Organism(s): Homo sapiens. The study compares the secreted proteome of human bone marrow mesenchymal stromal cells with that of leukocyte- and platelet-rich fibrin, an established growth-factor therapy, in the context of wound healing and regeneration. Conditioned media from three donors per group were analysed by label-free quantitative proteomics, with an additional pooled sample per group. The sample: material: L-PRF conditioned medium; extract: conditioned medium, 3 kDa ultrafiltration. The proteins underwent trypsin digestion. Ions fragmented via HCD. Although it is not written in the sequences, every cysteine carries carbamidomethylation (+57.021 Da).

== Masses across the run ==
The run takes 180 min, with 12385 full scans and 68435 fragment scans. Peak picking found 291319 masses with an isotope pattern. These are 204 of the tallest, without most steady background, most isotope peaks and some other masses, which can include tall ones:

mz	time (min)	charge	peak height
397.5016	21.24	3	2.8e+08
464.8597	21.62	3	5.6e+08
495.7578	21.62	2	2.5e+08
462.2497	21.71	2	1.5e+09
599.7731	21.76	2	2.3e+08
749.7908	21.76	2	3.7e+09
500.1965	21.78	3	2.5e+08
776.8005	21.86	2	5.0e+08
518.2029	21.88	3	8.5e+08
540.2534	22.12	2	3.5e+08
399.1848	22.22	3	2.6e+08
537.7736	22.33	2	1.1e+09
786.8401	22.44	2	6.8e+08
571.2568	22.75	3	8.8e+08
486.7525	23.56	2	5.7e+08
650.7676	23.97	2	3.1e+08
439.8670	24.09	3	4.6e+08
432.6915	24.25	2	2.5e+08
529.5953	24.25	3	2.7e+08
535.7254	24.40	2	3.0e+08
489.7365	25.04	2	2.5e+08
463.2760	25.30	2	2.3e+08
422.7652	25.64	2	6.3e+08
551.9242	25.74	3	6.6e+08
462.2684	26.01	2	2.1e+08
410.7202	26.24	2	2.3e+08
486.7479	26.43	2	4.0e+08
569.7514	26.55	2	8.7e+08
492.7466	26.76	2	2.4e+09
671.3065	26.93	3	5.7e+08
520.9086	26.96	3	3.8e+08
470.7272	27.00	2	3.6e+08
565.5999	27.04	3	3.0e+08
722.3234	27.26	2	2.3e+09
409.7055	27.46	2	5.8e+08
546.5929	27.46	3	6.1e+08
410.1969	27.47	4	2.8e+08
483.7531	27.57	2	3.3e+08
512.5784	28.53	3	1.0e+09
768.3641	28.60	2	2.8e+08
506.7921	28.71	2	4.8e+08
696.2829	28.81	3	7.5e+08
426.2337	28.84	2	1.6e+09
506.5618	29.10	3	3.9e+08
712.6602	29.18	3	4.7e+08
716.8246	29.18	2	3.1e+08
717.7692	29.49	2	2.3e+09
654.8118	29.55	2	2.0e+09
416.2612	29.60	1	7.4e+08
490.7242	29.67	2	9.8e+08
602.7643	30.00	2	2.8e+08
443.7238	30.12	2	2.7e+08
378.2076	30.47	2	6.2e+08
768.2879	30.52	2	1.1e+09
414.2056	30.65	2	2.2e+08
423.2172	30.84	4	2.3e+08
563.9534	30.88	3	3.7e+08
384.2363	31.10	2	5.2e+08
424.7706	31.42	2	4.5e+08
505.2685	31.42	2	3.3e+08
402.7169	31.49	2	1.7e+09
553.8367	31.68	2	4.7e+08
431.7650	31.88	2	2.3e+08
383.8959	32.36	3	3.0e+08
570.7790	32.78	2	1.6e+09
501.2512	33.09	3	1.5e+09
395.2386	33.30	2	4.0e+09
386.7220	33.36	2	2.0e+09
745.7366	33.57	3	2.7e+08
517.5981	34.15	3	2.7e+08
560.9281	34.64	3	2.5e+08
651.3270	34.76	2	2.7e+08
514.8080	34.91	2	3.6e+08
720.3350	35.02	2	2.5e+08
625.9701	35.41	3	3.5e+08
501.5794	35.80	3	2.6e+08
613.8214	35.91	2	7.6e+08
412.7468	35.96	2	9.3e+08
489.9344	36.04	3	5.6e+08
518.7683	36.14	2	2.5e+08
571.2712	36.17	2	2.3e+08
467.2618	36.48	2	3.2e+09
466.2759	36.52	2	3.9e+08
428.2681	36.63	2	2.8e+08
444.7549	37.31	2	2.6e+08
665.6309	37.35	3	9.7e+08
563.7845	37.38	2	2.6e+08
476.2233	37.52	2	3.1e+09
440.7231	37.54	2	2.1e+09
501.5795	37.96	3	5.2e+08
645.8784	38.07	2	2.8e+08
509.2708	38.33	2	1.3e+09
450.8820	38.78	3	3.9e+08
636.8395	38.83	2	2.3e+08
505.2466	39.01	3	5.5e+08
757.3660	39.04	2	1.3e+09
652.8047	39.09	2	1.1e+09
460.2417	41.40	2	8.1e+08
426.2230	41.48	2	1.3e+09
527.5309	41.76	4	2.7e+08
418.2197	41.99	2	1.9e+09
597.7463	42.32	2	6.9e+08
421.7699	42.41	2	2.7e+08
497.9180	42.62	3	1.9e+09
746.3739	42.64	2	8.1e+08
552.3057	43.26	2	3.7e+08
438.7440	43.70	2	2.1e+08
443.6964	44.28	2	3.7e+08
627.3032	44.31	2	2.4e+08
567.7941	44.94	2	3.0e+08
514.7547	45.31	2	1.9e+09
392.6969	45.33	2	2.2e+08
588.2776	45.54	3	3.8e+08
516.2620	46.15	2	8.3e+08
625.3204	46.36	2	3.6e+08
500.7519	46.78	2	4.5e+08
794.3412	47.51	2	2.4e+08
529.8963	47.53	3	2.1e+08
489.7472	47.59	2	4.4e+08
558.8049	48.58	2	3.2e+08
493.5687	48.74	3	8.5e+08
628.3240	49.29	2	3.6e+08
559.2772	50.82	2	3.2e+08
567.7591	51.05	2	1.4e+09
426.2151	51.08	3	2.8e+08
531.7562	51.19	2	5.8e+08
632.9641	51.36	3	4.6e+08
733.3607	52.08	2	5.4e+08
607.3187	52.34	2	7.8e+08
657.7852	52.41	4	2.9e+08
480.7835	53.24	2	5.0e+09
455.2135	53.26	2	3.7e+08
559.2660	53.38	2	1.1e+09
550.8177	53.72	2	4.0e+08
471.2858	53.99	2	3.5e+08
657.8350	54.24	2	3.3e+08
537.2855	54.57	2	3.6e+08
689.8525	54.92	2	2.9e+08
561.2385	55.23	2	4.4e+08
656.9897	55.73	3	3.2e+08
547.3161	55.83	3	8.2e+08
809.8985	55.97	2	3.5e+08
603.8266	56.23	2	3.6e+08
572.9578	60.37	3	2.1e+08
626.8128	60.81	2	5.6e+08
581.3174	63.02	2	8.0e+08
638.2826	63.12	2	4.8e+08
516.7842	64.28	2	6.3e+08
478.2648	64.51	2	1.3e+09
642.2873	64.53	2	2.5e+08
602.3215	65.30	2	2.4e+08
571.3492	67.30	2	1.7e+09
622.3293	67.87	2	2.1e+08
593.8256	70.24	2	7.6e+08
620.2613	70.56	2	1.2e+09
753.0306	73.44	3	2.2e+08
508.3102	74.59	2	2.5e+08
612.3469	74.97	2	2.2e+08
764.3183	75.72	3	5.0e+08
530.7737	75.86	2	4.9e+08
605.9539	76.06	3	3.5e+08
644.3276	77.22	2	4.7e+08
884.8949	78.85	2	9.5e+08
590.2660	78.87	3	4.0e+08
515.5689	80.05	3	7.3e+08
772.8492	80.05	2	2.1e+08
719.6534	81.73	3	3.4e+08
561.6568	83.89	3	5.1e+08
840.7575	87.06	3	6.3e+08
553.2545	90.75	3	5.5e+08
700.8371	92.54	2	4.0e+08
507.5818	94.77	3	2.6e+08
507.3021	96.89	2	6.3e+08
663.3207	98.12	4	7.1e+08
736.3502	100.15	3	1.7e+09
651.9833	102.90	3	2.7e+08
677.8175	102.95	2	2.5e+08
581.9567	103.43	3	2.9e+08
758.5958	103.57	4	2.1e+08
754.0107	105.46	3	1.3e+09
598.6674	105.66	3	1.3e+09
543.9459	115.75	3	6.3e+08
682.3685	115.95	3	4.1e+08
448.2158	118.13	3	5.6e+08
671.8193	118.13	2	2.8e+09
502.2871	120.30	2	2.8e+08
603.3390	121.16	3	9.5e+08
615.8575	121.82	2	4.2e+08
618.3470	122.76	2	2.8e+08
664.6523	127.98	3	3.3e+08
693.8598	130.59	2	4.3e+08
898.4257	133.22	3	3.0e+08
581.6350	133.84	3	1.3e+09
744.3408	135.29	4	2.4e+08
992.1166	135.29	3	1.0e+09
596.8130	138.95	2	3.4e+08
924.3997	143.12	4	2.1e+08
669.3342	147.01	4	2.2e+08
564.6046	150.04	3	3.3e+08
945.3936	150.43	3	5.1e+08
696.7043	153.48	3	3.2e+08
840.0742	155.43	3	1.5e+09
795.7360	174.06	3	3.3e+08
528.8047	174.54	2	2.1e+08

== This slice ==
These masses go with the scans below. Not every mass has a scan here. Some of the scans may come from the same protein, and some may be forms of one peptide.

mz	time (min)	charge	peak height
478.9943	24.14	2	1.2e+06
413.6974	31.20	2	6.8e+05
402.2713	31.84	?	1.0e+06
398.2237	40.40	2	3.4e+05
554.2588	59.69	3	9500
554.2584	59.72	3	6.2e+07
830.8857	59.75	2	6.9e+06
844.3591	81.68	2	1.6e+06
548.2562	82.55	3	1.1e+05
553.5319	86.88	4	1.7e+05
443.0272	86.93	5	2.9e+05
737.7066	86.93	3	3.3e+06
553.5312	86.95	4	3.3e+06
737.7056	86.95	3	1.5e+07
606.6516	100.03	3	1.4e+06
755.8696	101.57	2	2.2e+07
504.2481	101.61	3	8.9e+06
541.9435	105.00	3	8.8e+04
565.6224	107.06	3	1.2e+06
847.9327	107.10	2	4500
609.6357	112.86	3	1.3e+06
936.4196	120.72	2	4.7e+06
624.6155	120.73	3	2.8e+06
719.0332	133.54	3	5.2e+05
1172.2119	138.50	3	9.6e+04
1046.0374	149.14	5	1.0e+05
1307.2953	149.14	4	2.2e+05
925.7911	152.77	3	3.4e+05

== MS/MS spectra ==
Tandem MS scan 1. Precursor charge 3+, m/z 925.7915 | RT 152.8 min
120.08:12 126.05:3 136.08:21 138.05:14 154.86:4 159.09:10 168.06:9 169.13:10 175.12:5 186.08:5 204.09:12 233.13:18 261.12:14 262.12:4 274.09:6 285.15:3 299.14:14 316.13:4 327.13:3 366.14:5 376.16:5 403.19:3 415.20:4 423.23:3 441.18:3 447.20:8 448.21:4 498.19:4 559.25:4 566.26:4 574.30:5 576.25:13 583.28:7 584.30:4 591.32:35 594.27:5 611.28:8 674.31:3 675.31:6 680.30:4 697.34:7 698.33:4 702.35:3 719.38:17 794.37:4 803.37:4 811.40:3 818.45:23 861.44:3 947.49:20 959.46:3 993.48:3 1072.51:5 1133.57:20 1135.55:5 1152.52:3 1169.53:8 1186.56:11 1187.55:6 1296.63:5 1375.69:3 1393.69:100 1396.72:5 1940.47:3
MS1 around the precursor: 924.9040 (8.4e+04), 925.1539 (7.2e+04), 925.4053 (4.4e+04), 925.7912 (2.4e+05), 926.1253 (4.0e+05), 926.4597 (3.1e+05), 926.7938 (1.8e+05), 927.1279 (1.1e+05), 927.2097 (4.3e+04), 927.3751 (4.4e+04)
Assigned peaks: 175.12 is y1, 423.23 is y3, 591.32 is y5, 719.38 is y6, 818.45 is y7, 947.49 is y8, 1133.57 is y9, 1296.63 is y10, 1393.69 is y11, 697.34 is y11++, 327.13 is b2, 441.18 is b3, 498.19 is b4, 611.28 is b5, 811.40 is b7, 1072.51 is b9, 1186.56 is b10, 574.30 is y5-NH3, 702.35 is y6-NH3, 1375.69 is y11-H2O, 680.30 is b6-H2O, 794.37 is b7-NH3, 1169.53 is b10-NH3, 299.14 is a2, 583.28 is a5, 233.13 is internal PY-CO, 261.12 is internal PY, 262.12 is internal FN, 285.15 is internal NGI, 316.13 is internal WE, 376.16 is internal FNN, 415.20 is internal WEV, 447.20 is internal PYW, 675.31 is internal PYWEV, 803.37 is internal PYWEVQ, 120.08 is imm F, 136.08 is imm Y, 159.09 is imm W
Possible sequences:
  YYNGISLFNNPVPYWEVQPATFR, probability 99%
From: Biglycan (BGN, P21810)

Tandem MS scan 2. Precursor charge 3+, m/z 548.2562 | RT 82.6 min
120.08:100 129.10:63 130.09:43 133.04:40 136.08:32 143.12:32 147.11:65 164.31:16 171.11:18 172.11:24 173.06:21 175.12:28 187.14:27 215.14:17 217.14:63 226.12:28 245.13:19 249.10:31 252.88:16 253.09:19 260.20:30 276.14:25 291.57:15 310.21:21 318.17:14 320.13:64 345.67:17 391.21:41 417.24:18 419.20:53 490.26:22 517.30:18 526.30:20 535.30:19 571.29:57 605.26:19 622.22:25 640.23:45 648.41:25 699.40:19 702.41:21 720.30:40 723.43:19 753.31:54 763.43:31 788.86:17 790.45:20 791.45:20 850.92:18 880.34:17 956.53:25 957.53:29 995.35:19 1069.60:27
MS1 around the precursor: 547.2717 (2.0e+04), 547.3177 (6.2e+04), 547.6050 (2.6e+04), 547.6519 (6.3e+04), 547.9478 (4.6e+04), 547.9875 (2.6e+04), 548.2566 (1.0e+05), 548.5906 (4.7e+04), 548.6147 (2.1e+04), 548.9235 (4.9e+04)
Assigned peaks: 147.11 is y1, 260.20 is y2, 187.14 is y3++, 648.41 is y5, 763.43 is y6, 249.10 is b2, 320.13 is b3, 419.20 is b4, 605.26 is b6, 720.30 is b7, 995.35 is b9, 129.10 is y1-H2O, 130.09 is y1-NH3, 391.21 is a4, 120.08 is imm F, 133.04 is imm C(cam)
Possible sequences:
  [-18.0106]-EHAVEGDCDFQLLK, probability 70%
From: Alpha-2-HS-glycoprotein (AHSG, P02765), if the peptide is right

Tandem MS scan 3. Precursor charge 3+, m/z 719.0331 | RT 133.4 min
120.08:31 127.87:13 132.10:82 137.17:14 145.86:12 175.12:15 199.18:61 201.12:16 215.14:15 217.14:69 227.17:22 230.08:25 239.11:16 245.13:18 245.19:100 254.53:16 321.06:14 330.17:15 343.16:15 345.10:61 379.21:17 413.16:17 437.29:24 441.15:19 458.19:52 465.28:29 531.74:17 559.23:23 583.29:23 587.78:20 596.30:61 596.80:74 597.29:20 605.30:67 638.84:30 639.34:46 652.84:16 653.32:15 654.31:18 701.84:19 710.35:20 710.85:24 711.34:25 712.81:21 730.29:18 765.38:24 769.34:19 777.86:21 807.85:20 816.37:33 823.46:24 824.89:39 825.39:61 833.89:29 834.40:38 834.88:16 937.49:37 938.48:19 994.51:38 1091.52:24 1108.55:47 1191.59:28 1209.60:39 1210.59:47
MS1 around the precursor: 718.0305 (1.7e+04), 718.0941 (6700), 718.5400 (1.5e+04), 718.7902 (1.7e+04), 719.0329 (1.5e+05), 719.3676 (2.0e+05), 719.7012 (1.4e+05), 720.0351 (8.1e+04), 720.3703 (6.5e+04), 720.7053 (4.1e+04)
Assigned peaks: 132.10 is y1, 245.19 is y2, 227.17 is b2, 465.28 is b4, 937.49 is b8, 994.51 is b9, 1108.55 is b10, 1209.60 is b11, 605.30 is b11++, 833.89 is b15++, 816.37 is y7-NH3, 1091.52 is b10-NH3, 1191.59 is b11-H2O, 596.30 is b11-H2O++, 652.84 is b12-H2O++, 653.32 is b12-NH3++, 710.35 is b13-H2O++, 710.85 is b13-NH3++, 824.89 is b15-H2O++, 825.39 is b15-NH3++, 199.18 is a2, 437.29 is a4, 217.14 is internal IM-CO, 230.08 is internal DN, 239.11 is internal TH, 245.13 is internal IM, 330.17 is internal TLD, 343.16 is internal LDN, 345.10 is internal DND, 458.19 is internal LDND, 120.08 is imm F, 596.80 is b11-H2O++ M+1, 834.40 is b15++ M+1
Possible sequences:
  IITHPNFNGNTLDNDIMLI, probability 99%
From: Trypsin (P00761, Sus scrofa), a common contaminant

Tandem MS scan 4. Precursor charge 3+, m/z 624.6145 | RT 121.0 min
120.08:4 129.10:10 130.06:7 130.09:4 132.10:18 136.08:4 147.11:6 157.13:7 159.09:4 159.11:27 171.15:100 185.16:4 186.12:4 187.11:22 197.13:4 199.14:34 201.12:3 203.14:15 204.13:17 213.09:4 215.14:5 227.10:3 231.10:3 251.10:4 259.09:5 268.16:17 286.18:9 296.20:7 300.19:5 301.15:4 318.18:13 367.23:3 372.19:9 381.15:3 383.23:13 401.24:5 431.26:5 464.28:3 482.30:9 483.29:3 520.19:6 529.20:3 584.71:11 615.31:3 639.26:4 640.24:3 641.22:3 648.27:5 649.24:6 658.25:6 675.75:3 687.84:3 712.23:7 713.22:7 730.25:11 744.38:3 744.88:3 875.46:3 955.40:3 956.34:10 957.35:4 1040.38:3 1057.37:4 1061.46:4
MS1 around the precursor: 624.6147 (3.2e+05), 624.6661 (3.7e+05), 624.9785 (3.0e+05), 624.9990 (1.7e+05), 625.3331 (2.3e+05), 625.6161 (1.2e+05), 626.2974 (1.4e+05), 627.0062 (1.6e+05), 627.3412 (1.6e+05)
Assigned peaks: 132.10 is y1, 203.14 is y2, 730.25 is b6, 956.34 is b8, 1057.37 is b9, 712.23 is b6-H2O, 713.22 is b6-NH3
Possible sequences:
  QPNCDDPETEEAALVAI, probability 90%
From: Alpha-2-HS-glycoprotein (AHSG, P02765)

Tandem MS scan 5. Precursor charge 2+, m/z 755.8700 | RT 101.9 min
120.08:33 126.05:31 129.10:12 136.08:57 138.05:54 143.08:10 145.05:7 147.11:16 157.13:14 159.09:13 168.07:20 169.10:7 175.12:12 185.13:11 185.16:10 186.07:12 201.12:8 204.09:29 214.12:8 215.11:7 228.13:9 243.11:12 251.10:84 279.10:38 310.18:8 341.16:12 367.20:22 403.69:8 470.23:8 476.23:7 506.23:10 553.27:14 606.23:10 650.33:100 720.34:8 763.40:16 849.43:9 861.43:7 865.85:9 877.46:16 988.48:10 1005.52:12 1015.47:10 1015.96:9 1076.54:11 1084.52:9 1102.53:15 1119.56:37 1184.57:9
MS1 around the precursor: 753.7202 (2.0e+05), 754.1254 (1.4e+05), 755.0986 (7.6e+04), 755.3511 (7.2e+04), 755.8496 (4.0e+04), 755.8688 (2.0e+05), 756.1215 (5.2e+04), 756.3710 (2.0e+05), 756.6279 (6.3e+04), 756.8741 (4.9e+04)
Assigned peaks: 147.11 is y1, 310.18 is y2, 367.20 is y3, 553.27 is y4, 650.33 is y5, 763.40 is y6, 877.46 is y7, 1005.52 is y8, 1119.56 is y9, 279.10 is b2, 506.23 is b4, 129.10 is y1-H2O, 988.48 is y8-NH3, 1102.53 is y9-NH3, 251.10 is a2, 243.11 is internal NQ, 341.16 is internal PWG, 470.23 is internal INQN, 136.08 is imm Y, 159.09 is imm W
Possible sequences:
  DYINQNLPWGYK, probability 99%
From: Alpha-2-HS-glycoprotein (AHSG, P02765)

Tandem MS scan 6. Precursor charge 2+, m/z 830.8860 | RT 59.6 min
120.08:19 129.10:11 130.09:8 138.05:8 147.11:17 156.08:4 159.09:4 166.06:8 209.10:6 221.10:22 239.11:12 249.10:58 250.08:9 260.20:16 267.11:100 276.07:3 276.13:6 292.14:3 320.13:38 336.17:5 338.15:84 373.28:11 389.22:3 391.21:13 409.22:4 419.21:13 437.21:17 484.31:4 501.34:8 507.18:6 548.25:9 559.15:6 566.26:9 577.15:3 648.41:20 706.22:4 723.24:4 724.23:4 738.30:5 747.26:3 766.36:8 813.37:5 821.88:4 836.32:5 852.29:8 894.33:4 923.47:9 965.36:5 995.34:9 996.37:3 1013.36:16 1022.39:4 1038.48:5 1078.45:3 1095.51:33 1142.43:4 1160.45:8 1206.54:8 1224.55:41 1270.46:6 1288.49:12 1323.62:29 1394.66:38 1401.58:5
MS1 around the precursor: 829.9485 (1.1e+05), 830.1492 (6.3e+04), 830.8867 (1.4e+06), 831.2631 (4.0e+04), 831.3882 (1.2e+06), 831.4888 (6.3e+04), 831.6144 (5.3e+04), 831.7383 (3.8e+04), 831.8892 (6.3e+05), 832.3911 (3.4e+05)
Assigned peaks: 147.11 is y1, 260.20 is y2, 373.28 is y3, 501.34 is y4, 648.41 is y5, 923.47 is y7, 1038.48 is y8, 1095.51 is y9, 1224.55 is y10, 1323.62 is y11, 1394.66 is y12, 766.36 is y13++, 267.11 is b2, 338.15 is b3, 437.21 is b4, 566.26 is b5, 738.30 is b7, 1013.36 is b9, 507.18 is b9++, 1288.49 is b11, 1401.58 is b12, 129.10 is y1-H2O, 130.09 is y1-NH3, 484.31 is y4-NH3, 1206.54 is y10-H2O, 249.10 is b2-H2O, 320.13 is b3-H2O, 419.21 is b4-H2O, 548.25 is b5-H2O, 1142.43 is b10-H2O, 239.11 is a2, 409.22 is a4, 821.88 is parent-H2O++, 209.10 is internal HA, 276.07 is internal DC, 276.13 is internal FQ, 389.22 is internal FQL, 120.08 is imm F
Possible sequences:
  EHAVEGDCDFQLLK, probability 99%
From: Alpha-2-HS-glycoprotein (AHSG, P02765)

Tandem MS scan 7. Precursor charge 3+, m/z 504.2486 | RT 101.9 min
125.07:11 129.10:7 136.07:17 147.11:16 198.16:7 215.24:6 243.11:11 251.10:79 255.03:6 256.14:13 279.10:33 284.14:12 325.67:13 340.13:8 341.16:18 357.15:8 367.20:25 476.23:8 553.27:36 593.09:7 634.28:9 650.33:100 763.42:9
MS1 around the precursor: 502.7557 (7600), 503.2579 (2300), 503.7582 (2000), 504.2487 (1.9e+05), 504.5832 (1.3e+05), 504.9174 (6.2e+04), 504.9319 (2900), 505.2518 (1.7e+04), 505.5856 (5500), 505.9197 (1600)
The same neutral mass as scan 5, at another charge and at about the same time. Shared peaks include scan 5's b2, y1, y3, y4 and y5.
Assigned peaks: 147.11 is y1, 367.20 is y3, 553.27 is y4, 650.33 is y5, 325.67 is y5++, 763.42 is y6, 279.10 is b2, 634.28 is b5, 129.10 is y1-H2O, 251.10 is a2, 243.11 is internal NQ, 256.14 is internal PW-CO, 284.14 is internal PW, 341.16 is internal PWG, 357.15 is internal NQN, 136.07 is imm Y
Possible sequences:
  DYINQNLPWGYK, probability 99%
From: Alpha-2-HS-glycoprotein (AHSG, P02765)

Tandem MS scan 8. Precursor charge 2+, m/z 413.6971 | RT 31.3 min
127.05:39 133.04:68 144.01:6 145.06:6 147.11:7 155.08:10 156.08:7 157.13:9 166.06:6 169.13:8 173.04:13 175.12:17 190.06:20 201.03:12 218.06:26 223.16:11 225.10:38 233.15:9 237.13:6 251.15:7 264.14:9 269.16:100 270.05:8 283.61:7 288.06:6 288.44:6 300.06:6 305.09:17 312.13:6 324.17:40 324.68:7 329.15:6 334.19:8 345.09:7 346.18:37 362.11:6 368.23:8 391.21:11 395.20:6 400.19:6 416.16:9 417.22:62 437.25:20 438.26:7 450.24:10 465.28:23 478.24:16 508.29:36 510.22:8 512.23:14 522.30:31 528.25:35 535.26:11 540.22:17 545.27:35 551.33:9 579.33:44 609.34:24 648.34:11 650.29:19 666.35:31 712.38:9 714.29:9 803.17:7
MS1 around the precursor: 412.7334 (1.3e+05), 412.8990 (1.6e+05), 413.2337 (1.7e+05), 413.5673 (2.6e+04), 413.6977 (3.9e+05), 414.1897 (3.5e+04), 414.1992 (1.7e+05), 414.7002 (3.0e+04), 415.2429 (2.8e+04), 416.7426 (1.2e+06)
Assigned peaks: 269.16 is y2, 368.23 is y3, 465.28 is y4, 233.15 is y4++, 522.30 is y5, 609.34 is y6, 666.35 is y7, 218.06 is b2, 305.09 is b3, 362.11 is b4, 251.15 is y2-H2O, 648.34 is y7-H2O, 324.68 is y7-H2O++, 540.22 is b6-H2O, 133.04 is a1, 190.06 is a2, 334.19 is internal PVH, 391.21 is internal GPVH
Possible sequences:
  CGSGPVHI, probability 99%
From: Nucleophosmin (NPM1, P06748)

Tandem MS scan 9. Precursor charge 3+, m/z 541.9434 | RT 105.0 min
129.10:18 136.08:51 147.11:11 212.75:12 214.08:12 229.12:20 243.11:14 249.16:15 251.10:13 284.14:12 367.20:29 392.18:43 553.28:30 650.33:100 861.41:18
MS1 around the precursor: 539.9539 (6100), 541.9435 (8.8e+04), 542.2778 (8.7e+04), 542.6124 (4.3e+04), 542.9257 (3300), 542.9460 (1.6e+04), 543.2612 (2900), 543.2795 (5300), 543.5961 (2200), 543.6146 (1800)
Compared with scan 5, this peptide measures about 113.08 Da heavier. Recurring here: that scan's y1, y3, y4 and y5. Moved by the same mass: scan 5's b2 to 392.18 (b3 here).
Assigned peaks: 147.11 is y1, 367.20 is y3, 553.28 is y4, 650.33 is y5, 229.12 is b2, 392.18 is b3, 861.41 is b7, 129.10 is y1-H2O, 243.11 is internal NQ, 284.14 is internal PW, 136.08 is imm Y
Possible sequences:
  IDYINQNLPWGYK, probability 99%
From: Alpha-2-HS-glycoprotein (AHSG, P02765)

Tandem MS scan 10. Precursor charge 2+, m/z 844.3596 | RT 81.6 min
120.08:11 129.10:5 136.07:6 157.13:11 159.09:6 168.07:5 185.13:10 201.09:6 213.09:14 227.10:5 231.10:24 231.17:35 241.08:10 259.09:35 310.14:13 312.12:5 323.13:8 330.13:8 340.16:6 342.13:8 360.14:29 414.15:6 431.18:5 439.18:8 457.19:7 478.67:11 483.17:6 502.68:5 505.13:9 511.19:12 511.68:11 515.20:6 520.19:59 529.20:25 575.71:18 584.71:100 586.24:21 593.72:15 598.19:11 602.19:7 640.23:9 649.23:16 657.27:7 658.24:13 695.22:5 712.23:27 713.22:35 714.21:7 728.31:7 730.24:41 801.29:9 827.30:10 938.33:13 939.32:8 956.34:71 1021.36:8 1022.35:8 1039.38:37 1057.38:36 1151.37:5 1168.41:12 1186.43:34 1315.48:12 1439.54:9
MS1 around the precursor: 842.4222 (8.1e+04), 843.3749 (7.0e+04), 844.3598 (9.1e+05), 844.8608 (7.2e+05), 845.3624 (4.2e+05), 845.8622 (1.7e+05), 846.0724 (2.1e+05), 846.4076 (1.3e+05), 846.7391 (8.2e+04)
Against scan 4, this peptide measures about 184.12 Da lighter. Shared peaks include scan 4's b6, b8 and b9.
Assigned peaks: 231.17 is y2, 340.16 is b3, 730.24 is b6, 827.30 is b7, 956.34 is b8, 1057.38 is b9, 1186.43 is b10, 1315.48 is b11, 323.13 is b3-NH3, 483.17 is b4-NH3, 598.19 is b5-NH3, 712.23 is b6-H2O, 713.22 is b6-NH3, 938.33 is b8-H2O, 939.32 is b8-NH3, 1039.38 is b9-H2O, 1168.41 is b10-H2O, 1439.54 is b13-H2O, 312.12 is internal EEA-H2O, 330.13 is internal EEA, 342.13 is internal DPE, 360.14 is internal ETE, 431.18 is internal TEEA, 457.19 is internal PETE, 505.13 is internal NCDD, 586.24 is internal PETEE, 602.19 is internal PNCDD, 657.27 is internal PETEEA
Possible sequences:
  QPNCDDPETEEAALV, probability 99%
From: Alpha-2-HS-glycoprotein (AHSG, P02765)

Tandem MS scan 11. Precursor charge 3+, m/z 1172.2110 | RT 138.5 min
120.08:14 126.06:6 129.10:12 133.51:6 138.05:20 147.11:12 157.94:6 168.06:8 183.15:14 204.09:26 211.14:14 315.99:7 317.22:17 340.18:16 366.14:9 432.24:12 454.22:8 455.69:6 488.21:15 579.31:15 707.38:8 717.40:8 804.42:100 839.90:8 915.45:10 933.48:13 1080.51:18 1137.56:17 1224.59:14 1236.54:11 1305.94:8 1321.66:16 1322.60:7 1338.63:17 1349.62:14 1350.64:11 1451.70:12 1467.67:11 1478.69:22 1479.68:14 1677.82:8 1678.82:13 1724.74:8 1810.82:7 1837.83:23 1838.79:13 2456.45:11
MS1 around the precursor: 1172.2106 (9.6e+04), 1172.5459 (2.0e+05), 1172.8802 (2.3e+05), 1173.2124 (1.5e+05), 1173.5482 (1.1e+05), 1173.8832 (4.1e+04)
Assigned peaks: 147.11 is y1, 317.22 is y3, 432.24 is y4, 579.31 is y5, 707.38 is y7, 804.42 is y8, 933.48 is y9, 1137.56 is y11, 1224.59 is y12, 1338.63 is y13, 1467.67 is y14, 1677.82 is y16, 717.40 is b7, 1236.54 is b11, 1478.69 is b13, 1837.83 is b17, 915.45 is y9-H2O, 129.10 is a2, 183.15 is internal PL-CO, 211.14 is internal PL, 340.18 is internal PLE, 488.21 is internal PGAFD, 120.08 is imm F, 1678.82 is y16 M+1
Possible sequences:
  GVFSGLRNMNCIEMGGNPLENSGFEPGAFDGLK, probability 90%
From: Biglycan (BGN, P21810)

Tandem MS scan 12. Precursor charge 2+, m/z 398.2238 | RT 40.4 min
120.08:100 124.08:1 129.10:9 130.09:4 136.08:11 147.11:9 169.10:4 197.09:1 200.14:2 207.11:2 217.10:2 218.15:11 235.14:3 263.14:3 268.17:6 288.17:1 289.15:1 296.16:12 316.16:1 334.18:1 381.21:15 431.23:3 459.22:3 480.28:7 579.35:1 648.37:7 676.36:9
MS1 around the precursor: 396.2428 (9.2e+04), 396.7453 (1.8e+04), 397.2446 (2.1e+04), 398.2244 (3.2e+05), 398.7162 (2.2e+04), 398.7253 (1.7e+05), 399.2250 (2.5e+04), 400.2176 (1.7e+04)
Assigned peaks: 147.11 is y1, 218.15 is y2, 381.21 is y3, 480.28 is y4, 579.35 is y5, 648.37 is y6, 217.10 is b2, 316.16 is b3, 129.10 is y1-H2O, 130.09 is y1-NH3, 200.14 is y2-H2O, 288.17 is a3, 169.10 is internal S[-18.0106]V, 235.14 is internal VY-CO, 263.14 is internal VY, 268.17 is internal S[-18.0106]VV, 334.18 is internal VYA, 431.23 is internal S[-18.0106]VVY, 120.08 is imm F, 136.08 is imm Y
Possible sequences:
  FS[-18.0106]VVYAK, probability 90%
From: Alpha-2-HS-glycoprotein (AHSG, P02765)

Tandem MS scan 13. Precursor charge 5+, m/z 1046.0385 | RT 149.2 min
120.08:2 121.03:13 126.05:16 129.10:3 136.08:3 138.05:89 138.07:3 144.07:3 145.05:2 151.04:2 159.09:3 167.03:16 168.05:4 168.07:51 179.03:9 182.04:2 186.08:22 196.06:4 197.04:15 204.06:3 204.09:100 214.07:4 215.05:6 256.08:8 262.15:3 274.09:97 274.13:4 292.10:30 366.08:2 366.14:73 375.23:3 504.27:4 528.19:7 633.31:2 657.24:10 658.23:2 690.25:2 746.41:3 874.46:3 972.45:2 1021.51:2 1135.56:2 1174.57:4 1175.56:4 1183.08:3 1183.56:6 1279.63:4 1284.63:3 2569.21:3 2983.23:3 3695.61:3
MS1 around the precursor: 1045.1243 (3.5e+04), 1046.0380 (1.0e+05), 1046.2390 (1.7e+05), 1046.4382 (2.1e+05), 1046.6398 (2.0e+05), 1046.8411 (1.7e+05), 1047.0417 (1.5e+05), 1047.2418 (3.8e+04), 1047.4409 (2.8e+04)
Assigned peaks: 262.15 is y2, 375.23 is y3, 504.27 is y4, 633.31 is y5, 746.41 is y6, 874.46 is y7, 1135.56 is y9, 1279.63 is y11, 138.05 is HexNAc fragment oxonium, 144.07 is HexNAc fragment oxonium, 168.07 is HexNAc-2H2O oxonium, 186.08 is HexNAc-H2O oxonium, 204.09 is HexNAc oxonium, 274.09 is NeuAc-H2O oxonium, 292.10 is NeuAc oxonium, 366.14 is HexHexNAc oxonium, 528.19 is Hex2HexNAc oxonium, 657.24 is HexHexNAcNeuAc oxonium, 1183.08 is Y0++, 1284.63 is Y1++, 120.08 is imm F
Possible sequences:
  AALAAFNAQNN[+2861.0001]GSNFQLEEISR, probability 90%
From: Alpha-2-HS-glycoprotein (AHSG, P02765)

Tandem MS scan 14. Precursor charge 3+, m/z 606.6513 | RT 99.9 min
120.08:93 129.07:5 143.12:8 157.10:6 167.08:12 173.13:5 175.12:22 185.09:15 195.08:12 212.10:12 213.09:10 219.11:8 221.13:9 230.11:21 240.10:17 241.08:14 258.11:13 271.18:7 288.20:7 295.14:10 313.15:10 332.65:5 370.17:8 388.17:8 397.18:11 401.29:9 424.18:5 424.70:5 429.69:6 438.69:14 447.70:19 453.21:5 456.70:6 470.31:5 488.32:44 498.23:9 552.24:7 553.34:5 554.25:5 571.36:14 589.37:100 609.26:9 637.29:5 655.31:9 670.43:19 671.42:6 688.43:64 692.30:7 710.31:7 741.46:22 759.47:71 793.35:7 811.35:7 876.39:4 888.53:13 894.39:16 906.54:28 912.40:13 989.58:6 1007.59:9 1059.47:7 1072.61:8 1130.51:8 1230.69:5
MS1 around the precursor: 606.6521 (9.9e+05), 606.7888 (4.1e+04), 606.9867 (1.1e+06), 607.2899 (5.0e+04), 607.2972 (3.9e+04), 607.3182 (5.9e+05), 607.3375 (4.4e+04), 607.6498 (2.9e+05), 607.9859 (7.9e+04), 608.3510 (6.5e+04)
Assigned peaks: -
Possible sequences: unidentified

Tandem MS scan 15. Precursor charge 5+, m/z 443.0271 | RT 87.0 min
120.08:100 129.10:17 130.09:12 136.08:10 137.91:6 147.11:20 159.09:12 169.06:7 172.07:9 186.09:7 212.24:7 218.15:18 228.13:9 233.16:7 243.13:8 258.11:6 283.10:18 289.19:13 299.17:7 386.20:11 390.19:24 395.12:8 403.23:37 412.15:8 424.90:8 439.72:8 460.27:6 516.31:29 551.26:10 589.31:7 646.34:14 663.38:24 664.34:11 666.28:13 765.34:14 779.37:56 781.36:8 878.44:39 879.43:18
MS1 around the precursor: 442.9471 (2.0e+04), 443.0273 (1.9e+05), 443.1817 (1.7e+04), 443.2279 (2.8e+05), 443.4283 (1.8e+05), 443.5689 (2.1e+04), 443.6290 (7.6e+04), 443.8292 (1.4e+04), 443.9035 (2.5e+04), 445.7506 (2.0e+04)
Assigned peaks: 147.11 is y1, 218.15 is y2, 289.19 is y3, 403.23 is y4, 516.31 is y5, 663.38 is y6, 551.26 is b5, 664.34 is b6, 779.37 is b7, 390.19 is b7++, 878.44 is b8, 439.72 is b8++, 129.10 is y1-H2O, 130.09 is y1-NH3, 386.20 is y4-NH3, 879.43 is y16-NH3++, 172.07 is internal GN, 186.09 is internal NA, 228.13 is internal NI, 243.13 is internal LE, 258.11 is internal EQ, 299.17 is internal INA, 120.08 is imm F
Possible sequences:
  LGEHNIDVLEGNEQFINAAK, probability 99%
From: Trypsin (P00761, Sus scrofa), a common contaminant

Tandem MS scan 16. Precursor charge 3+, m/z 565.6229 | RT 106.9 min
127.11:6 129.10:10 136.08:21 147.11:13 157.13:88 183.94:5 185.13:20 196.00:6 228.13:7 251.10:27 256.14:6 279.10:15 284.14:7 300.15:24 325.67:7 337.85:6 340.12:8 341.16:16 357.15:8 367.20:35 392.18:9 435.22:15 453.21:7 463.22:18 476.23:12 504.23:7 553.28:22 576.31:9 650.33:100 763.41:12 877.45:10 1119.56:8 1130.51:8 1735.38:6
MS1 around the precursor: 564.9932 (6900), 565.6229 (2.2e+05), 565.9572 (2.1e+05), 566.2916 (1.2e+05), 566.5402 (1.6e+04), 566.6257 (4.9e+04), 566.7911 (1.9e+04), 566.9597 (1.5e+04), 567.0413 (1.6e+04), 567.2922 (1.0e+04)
Relative to scan 9, the neutral mass is about 71.04 Da heavier. Shared peaks include that scan's y1, y3, y4 and y5. Moved by the same mass: that scan's b2 to 300.15 (b3 here), b3 to 463.22 (b4 here).
Assigned peaks: 147.11 is y1, 367.20 is y3, 553.28 is y4, 650.33 is y5, 325.67 is y5++, 763.41 is y6, 877.45 is y7, 1119.56 is y9, 185.13 is b2, 300.15 is b3, 463.22 is b4, 576.31 is b5, 129.10 is y1-H2O, 157.13 is a2, 435.22 is a4, 228.13 is internal IN, 251.10 is internal DY-CO, 256.14 is internal PW-CO, 279.10 is internal DY, 284.14 is internal PW, 341.16 is internal PWG, 357.15 is internal NQN, 392.18 is internal IDY, 136.08 is imm Y
Possible sequences:
  AIDYINQNLPWGYK, probability 99%
From: Alpha-2-HS-glycoprotein (AHSG, P02765)

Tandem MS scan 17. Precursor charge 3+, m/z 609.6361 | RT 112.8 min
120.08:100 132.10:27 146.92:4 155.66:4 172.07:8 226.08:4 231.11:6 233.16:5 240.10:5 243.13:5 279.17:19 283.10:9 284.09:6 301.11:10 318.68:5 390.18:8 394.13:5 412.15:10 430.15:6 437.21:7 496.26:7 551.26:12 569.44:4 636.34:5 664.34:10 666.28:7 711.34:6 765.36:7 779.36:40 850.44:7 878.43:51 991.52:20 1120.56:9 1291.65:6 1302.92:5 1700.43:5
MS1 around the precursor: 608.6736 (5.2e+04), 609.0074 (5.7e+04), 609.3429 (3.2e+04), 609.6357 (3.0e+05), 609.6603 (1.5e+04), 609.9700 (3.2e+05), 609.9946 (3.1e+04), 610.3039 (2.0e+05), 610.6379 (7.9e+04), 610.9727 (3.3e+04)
Compared with scan 15, the neutral mass is about 384.21 Da lighter. Recurring here: scan 15's b5, b6, b7, b7++ and b8. Moved by the same mass: scan 15's y5 to 132.10 (y1 here), y6 to 279.17 (y2 here).
Assigned peaks: 132.10 is y1, 279.17 is y2, 437.21 is b4, 551.26 is b5, 664.34 is b6, 779.36 is b7, 390.18 is b7++, 878.43 is b8, 991.52 is b9, 496.26 is b9++, 1120.56 is b10, 636.34 is a6, 850.44 is a8, 172.07 is internal GN, 283.10 is internal EGN-H2O, 301.11 is internal EGN, 430.15 is internal EGNE, 120.08 is imm F
Possible sequences:
  LGEHNIDVLEGNEQFI, probability 99%
From: Trypsin (P00761, Sus scrofa), a common contaminant

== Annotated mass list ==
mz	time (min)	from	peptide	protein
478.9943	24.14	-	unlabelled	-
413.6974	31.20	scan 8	CGSGPVHI	NPM1
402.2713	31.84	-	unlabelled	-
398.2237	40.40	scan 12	FS[-18.0106]VVYAK	AHSG
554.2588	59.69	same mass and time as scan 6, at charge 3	EHAVEGDCDFQLLK	AHSG
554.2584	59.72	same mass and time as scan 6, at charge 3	EHAVEGDCDFQLLK	AHSG
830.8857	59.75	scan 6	EHAVEGDCDFQLLK	AHSG
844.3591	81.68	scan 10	QPNCDDPETEEAALV	AHSG
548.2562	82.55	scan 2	[-18.0106]-EHAVEGDCDFQLLK (uncertain)	AHSG, if the peptide is right
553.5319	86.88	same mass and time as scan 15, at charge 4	LGEHNIDVLEGNEQFINAAK	Trypsin (P00761) of Sus scrofa, a contaminant
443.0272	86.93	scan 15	LGEHNIDVLEGNEQFINAAK	Trypsin (P00761) of Sus scrofa, a contaminant
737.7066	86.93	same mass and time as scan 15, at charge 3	LGEHNIDVLEGNEQFINAAK	Trypsin (P00761) of Sus scrofa, a contaminant
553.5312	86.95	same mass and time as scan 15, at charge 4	LGEHNIDVLEGNEQFINAAK	Trypsin (P00761) of Sus scrofa, a contaminant
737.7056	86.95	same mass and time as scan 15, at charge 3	LGEHNIDVLEGNEQFINAAK	Trypsin (P00761) of Sus scrofa, a contaminant
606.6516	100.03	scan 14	unlabelled	-
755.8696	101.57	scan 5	DYINQNLPWGYK	AHSG
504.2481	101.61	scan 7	DYINQNLPWGYK	AHSG
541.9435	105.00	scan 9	IDYINQNLPWGYK	AHSG
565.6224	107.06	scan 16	AIDYINQNLPWGYK	AHSG
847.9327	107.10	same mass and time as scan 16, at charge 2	AIDYINQNLPWGYK	AHSG
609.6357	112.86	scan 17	LGEHNIDVLEGNEQFI	Trypsin (P00761) of Sus scrofa, a contaminant
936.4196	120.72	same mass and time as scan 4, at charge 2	QPNCDDPETEEAALVAI	AHSG
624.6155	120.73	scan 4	QPNCDDPETEEAALVAI	AHSG
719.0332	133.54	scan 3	IITHPNFNGNTLDNDIMLI	Trypsin (P00761) of Sus scrofa, a contaminant
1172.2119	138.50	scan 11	GVFSGLRNMNCIEMGGNPLENSGFEPGAFDGLK	BGN
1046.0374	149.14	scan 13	AALAAFNAQNN[+2861.0001]GSNFQLEEISR	AHSG
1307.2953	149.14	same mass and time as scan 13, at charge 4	AALAAFNAQNN[+2861.0001]GSNFQLEEISR	AHSG
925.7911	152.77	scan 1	YYNGISLFNNPVPYWEVQPATFR	BGN

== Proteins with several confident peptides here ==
- Scans 1 and 11: 2 peptides of Biglycan (BGN, P21810). These scans cover residues 177-209 and 331-353 of its 368 residues.
- Scans 3, 15 and 17: 3 peptides of Trypsin (P00761, Sus scrofa), a common contaminant. These scans cover residues 58-96 of its 231 residues.
- Scans 4, 5, 6, 7, 9, 10, 12, 13 and 16: 8 peptides of Alpha-2-HS-glycoprotein (AHSG, P02765). These scans cover residues 29-57, 107-120, 125-131 and 166-187 of its 367 residues. Scan 2 may belong here too.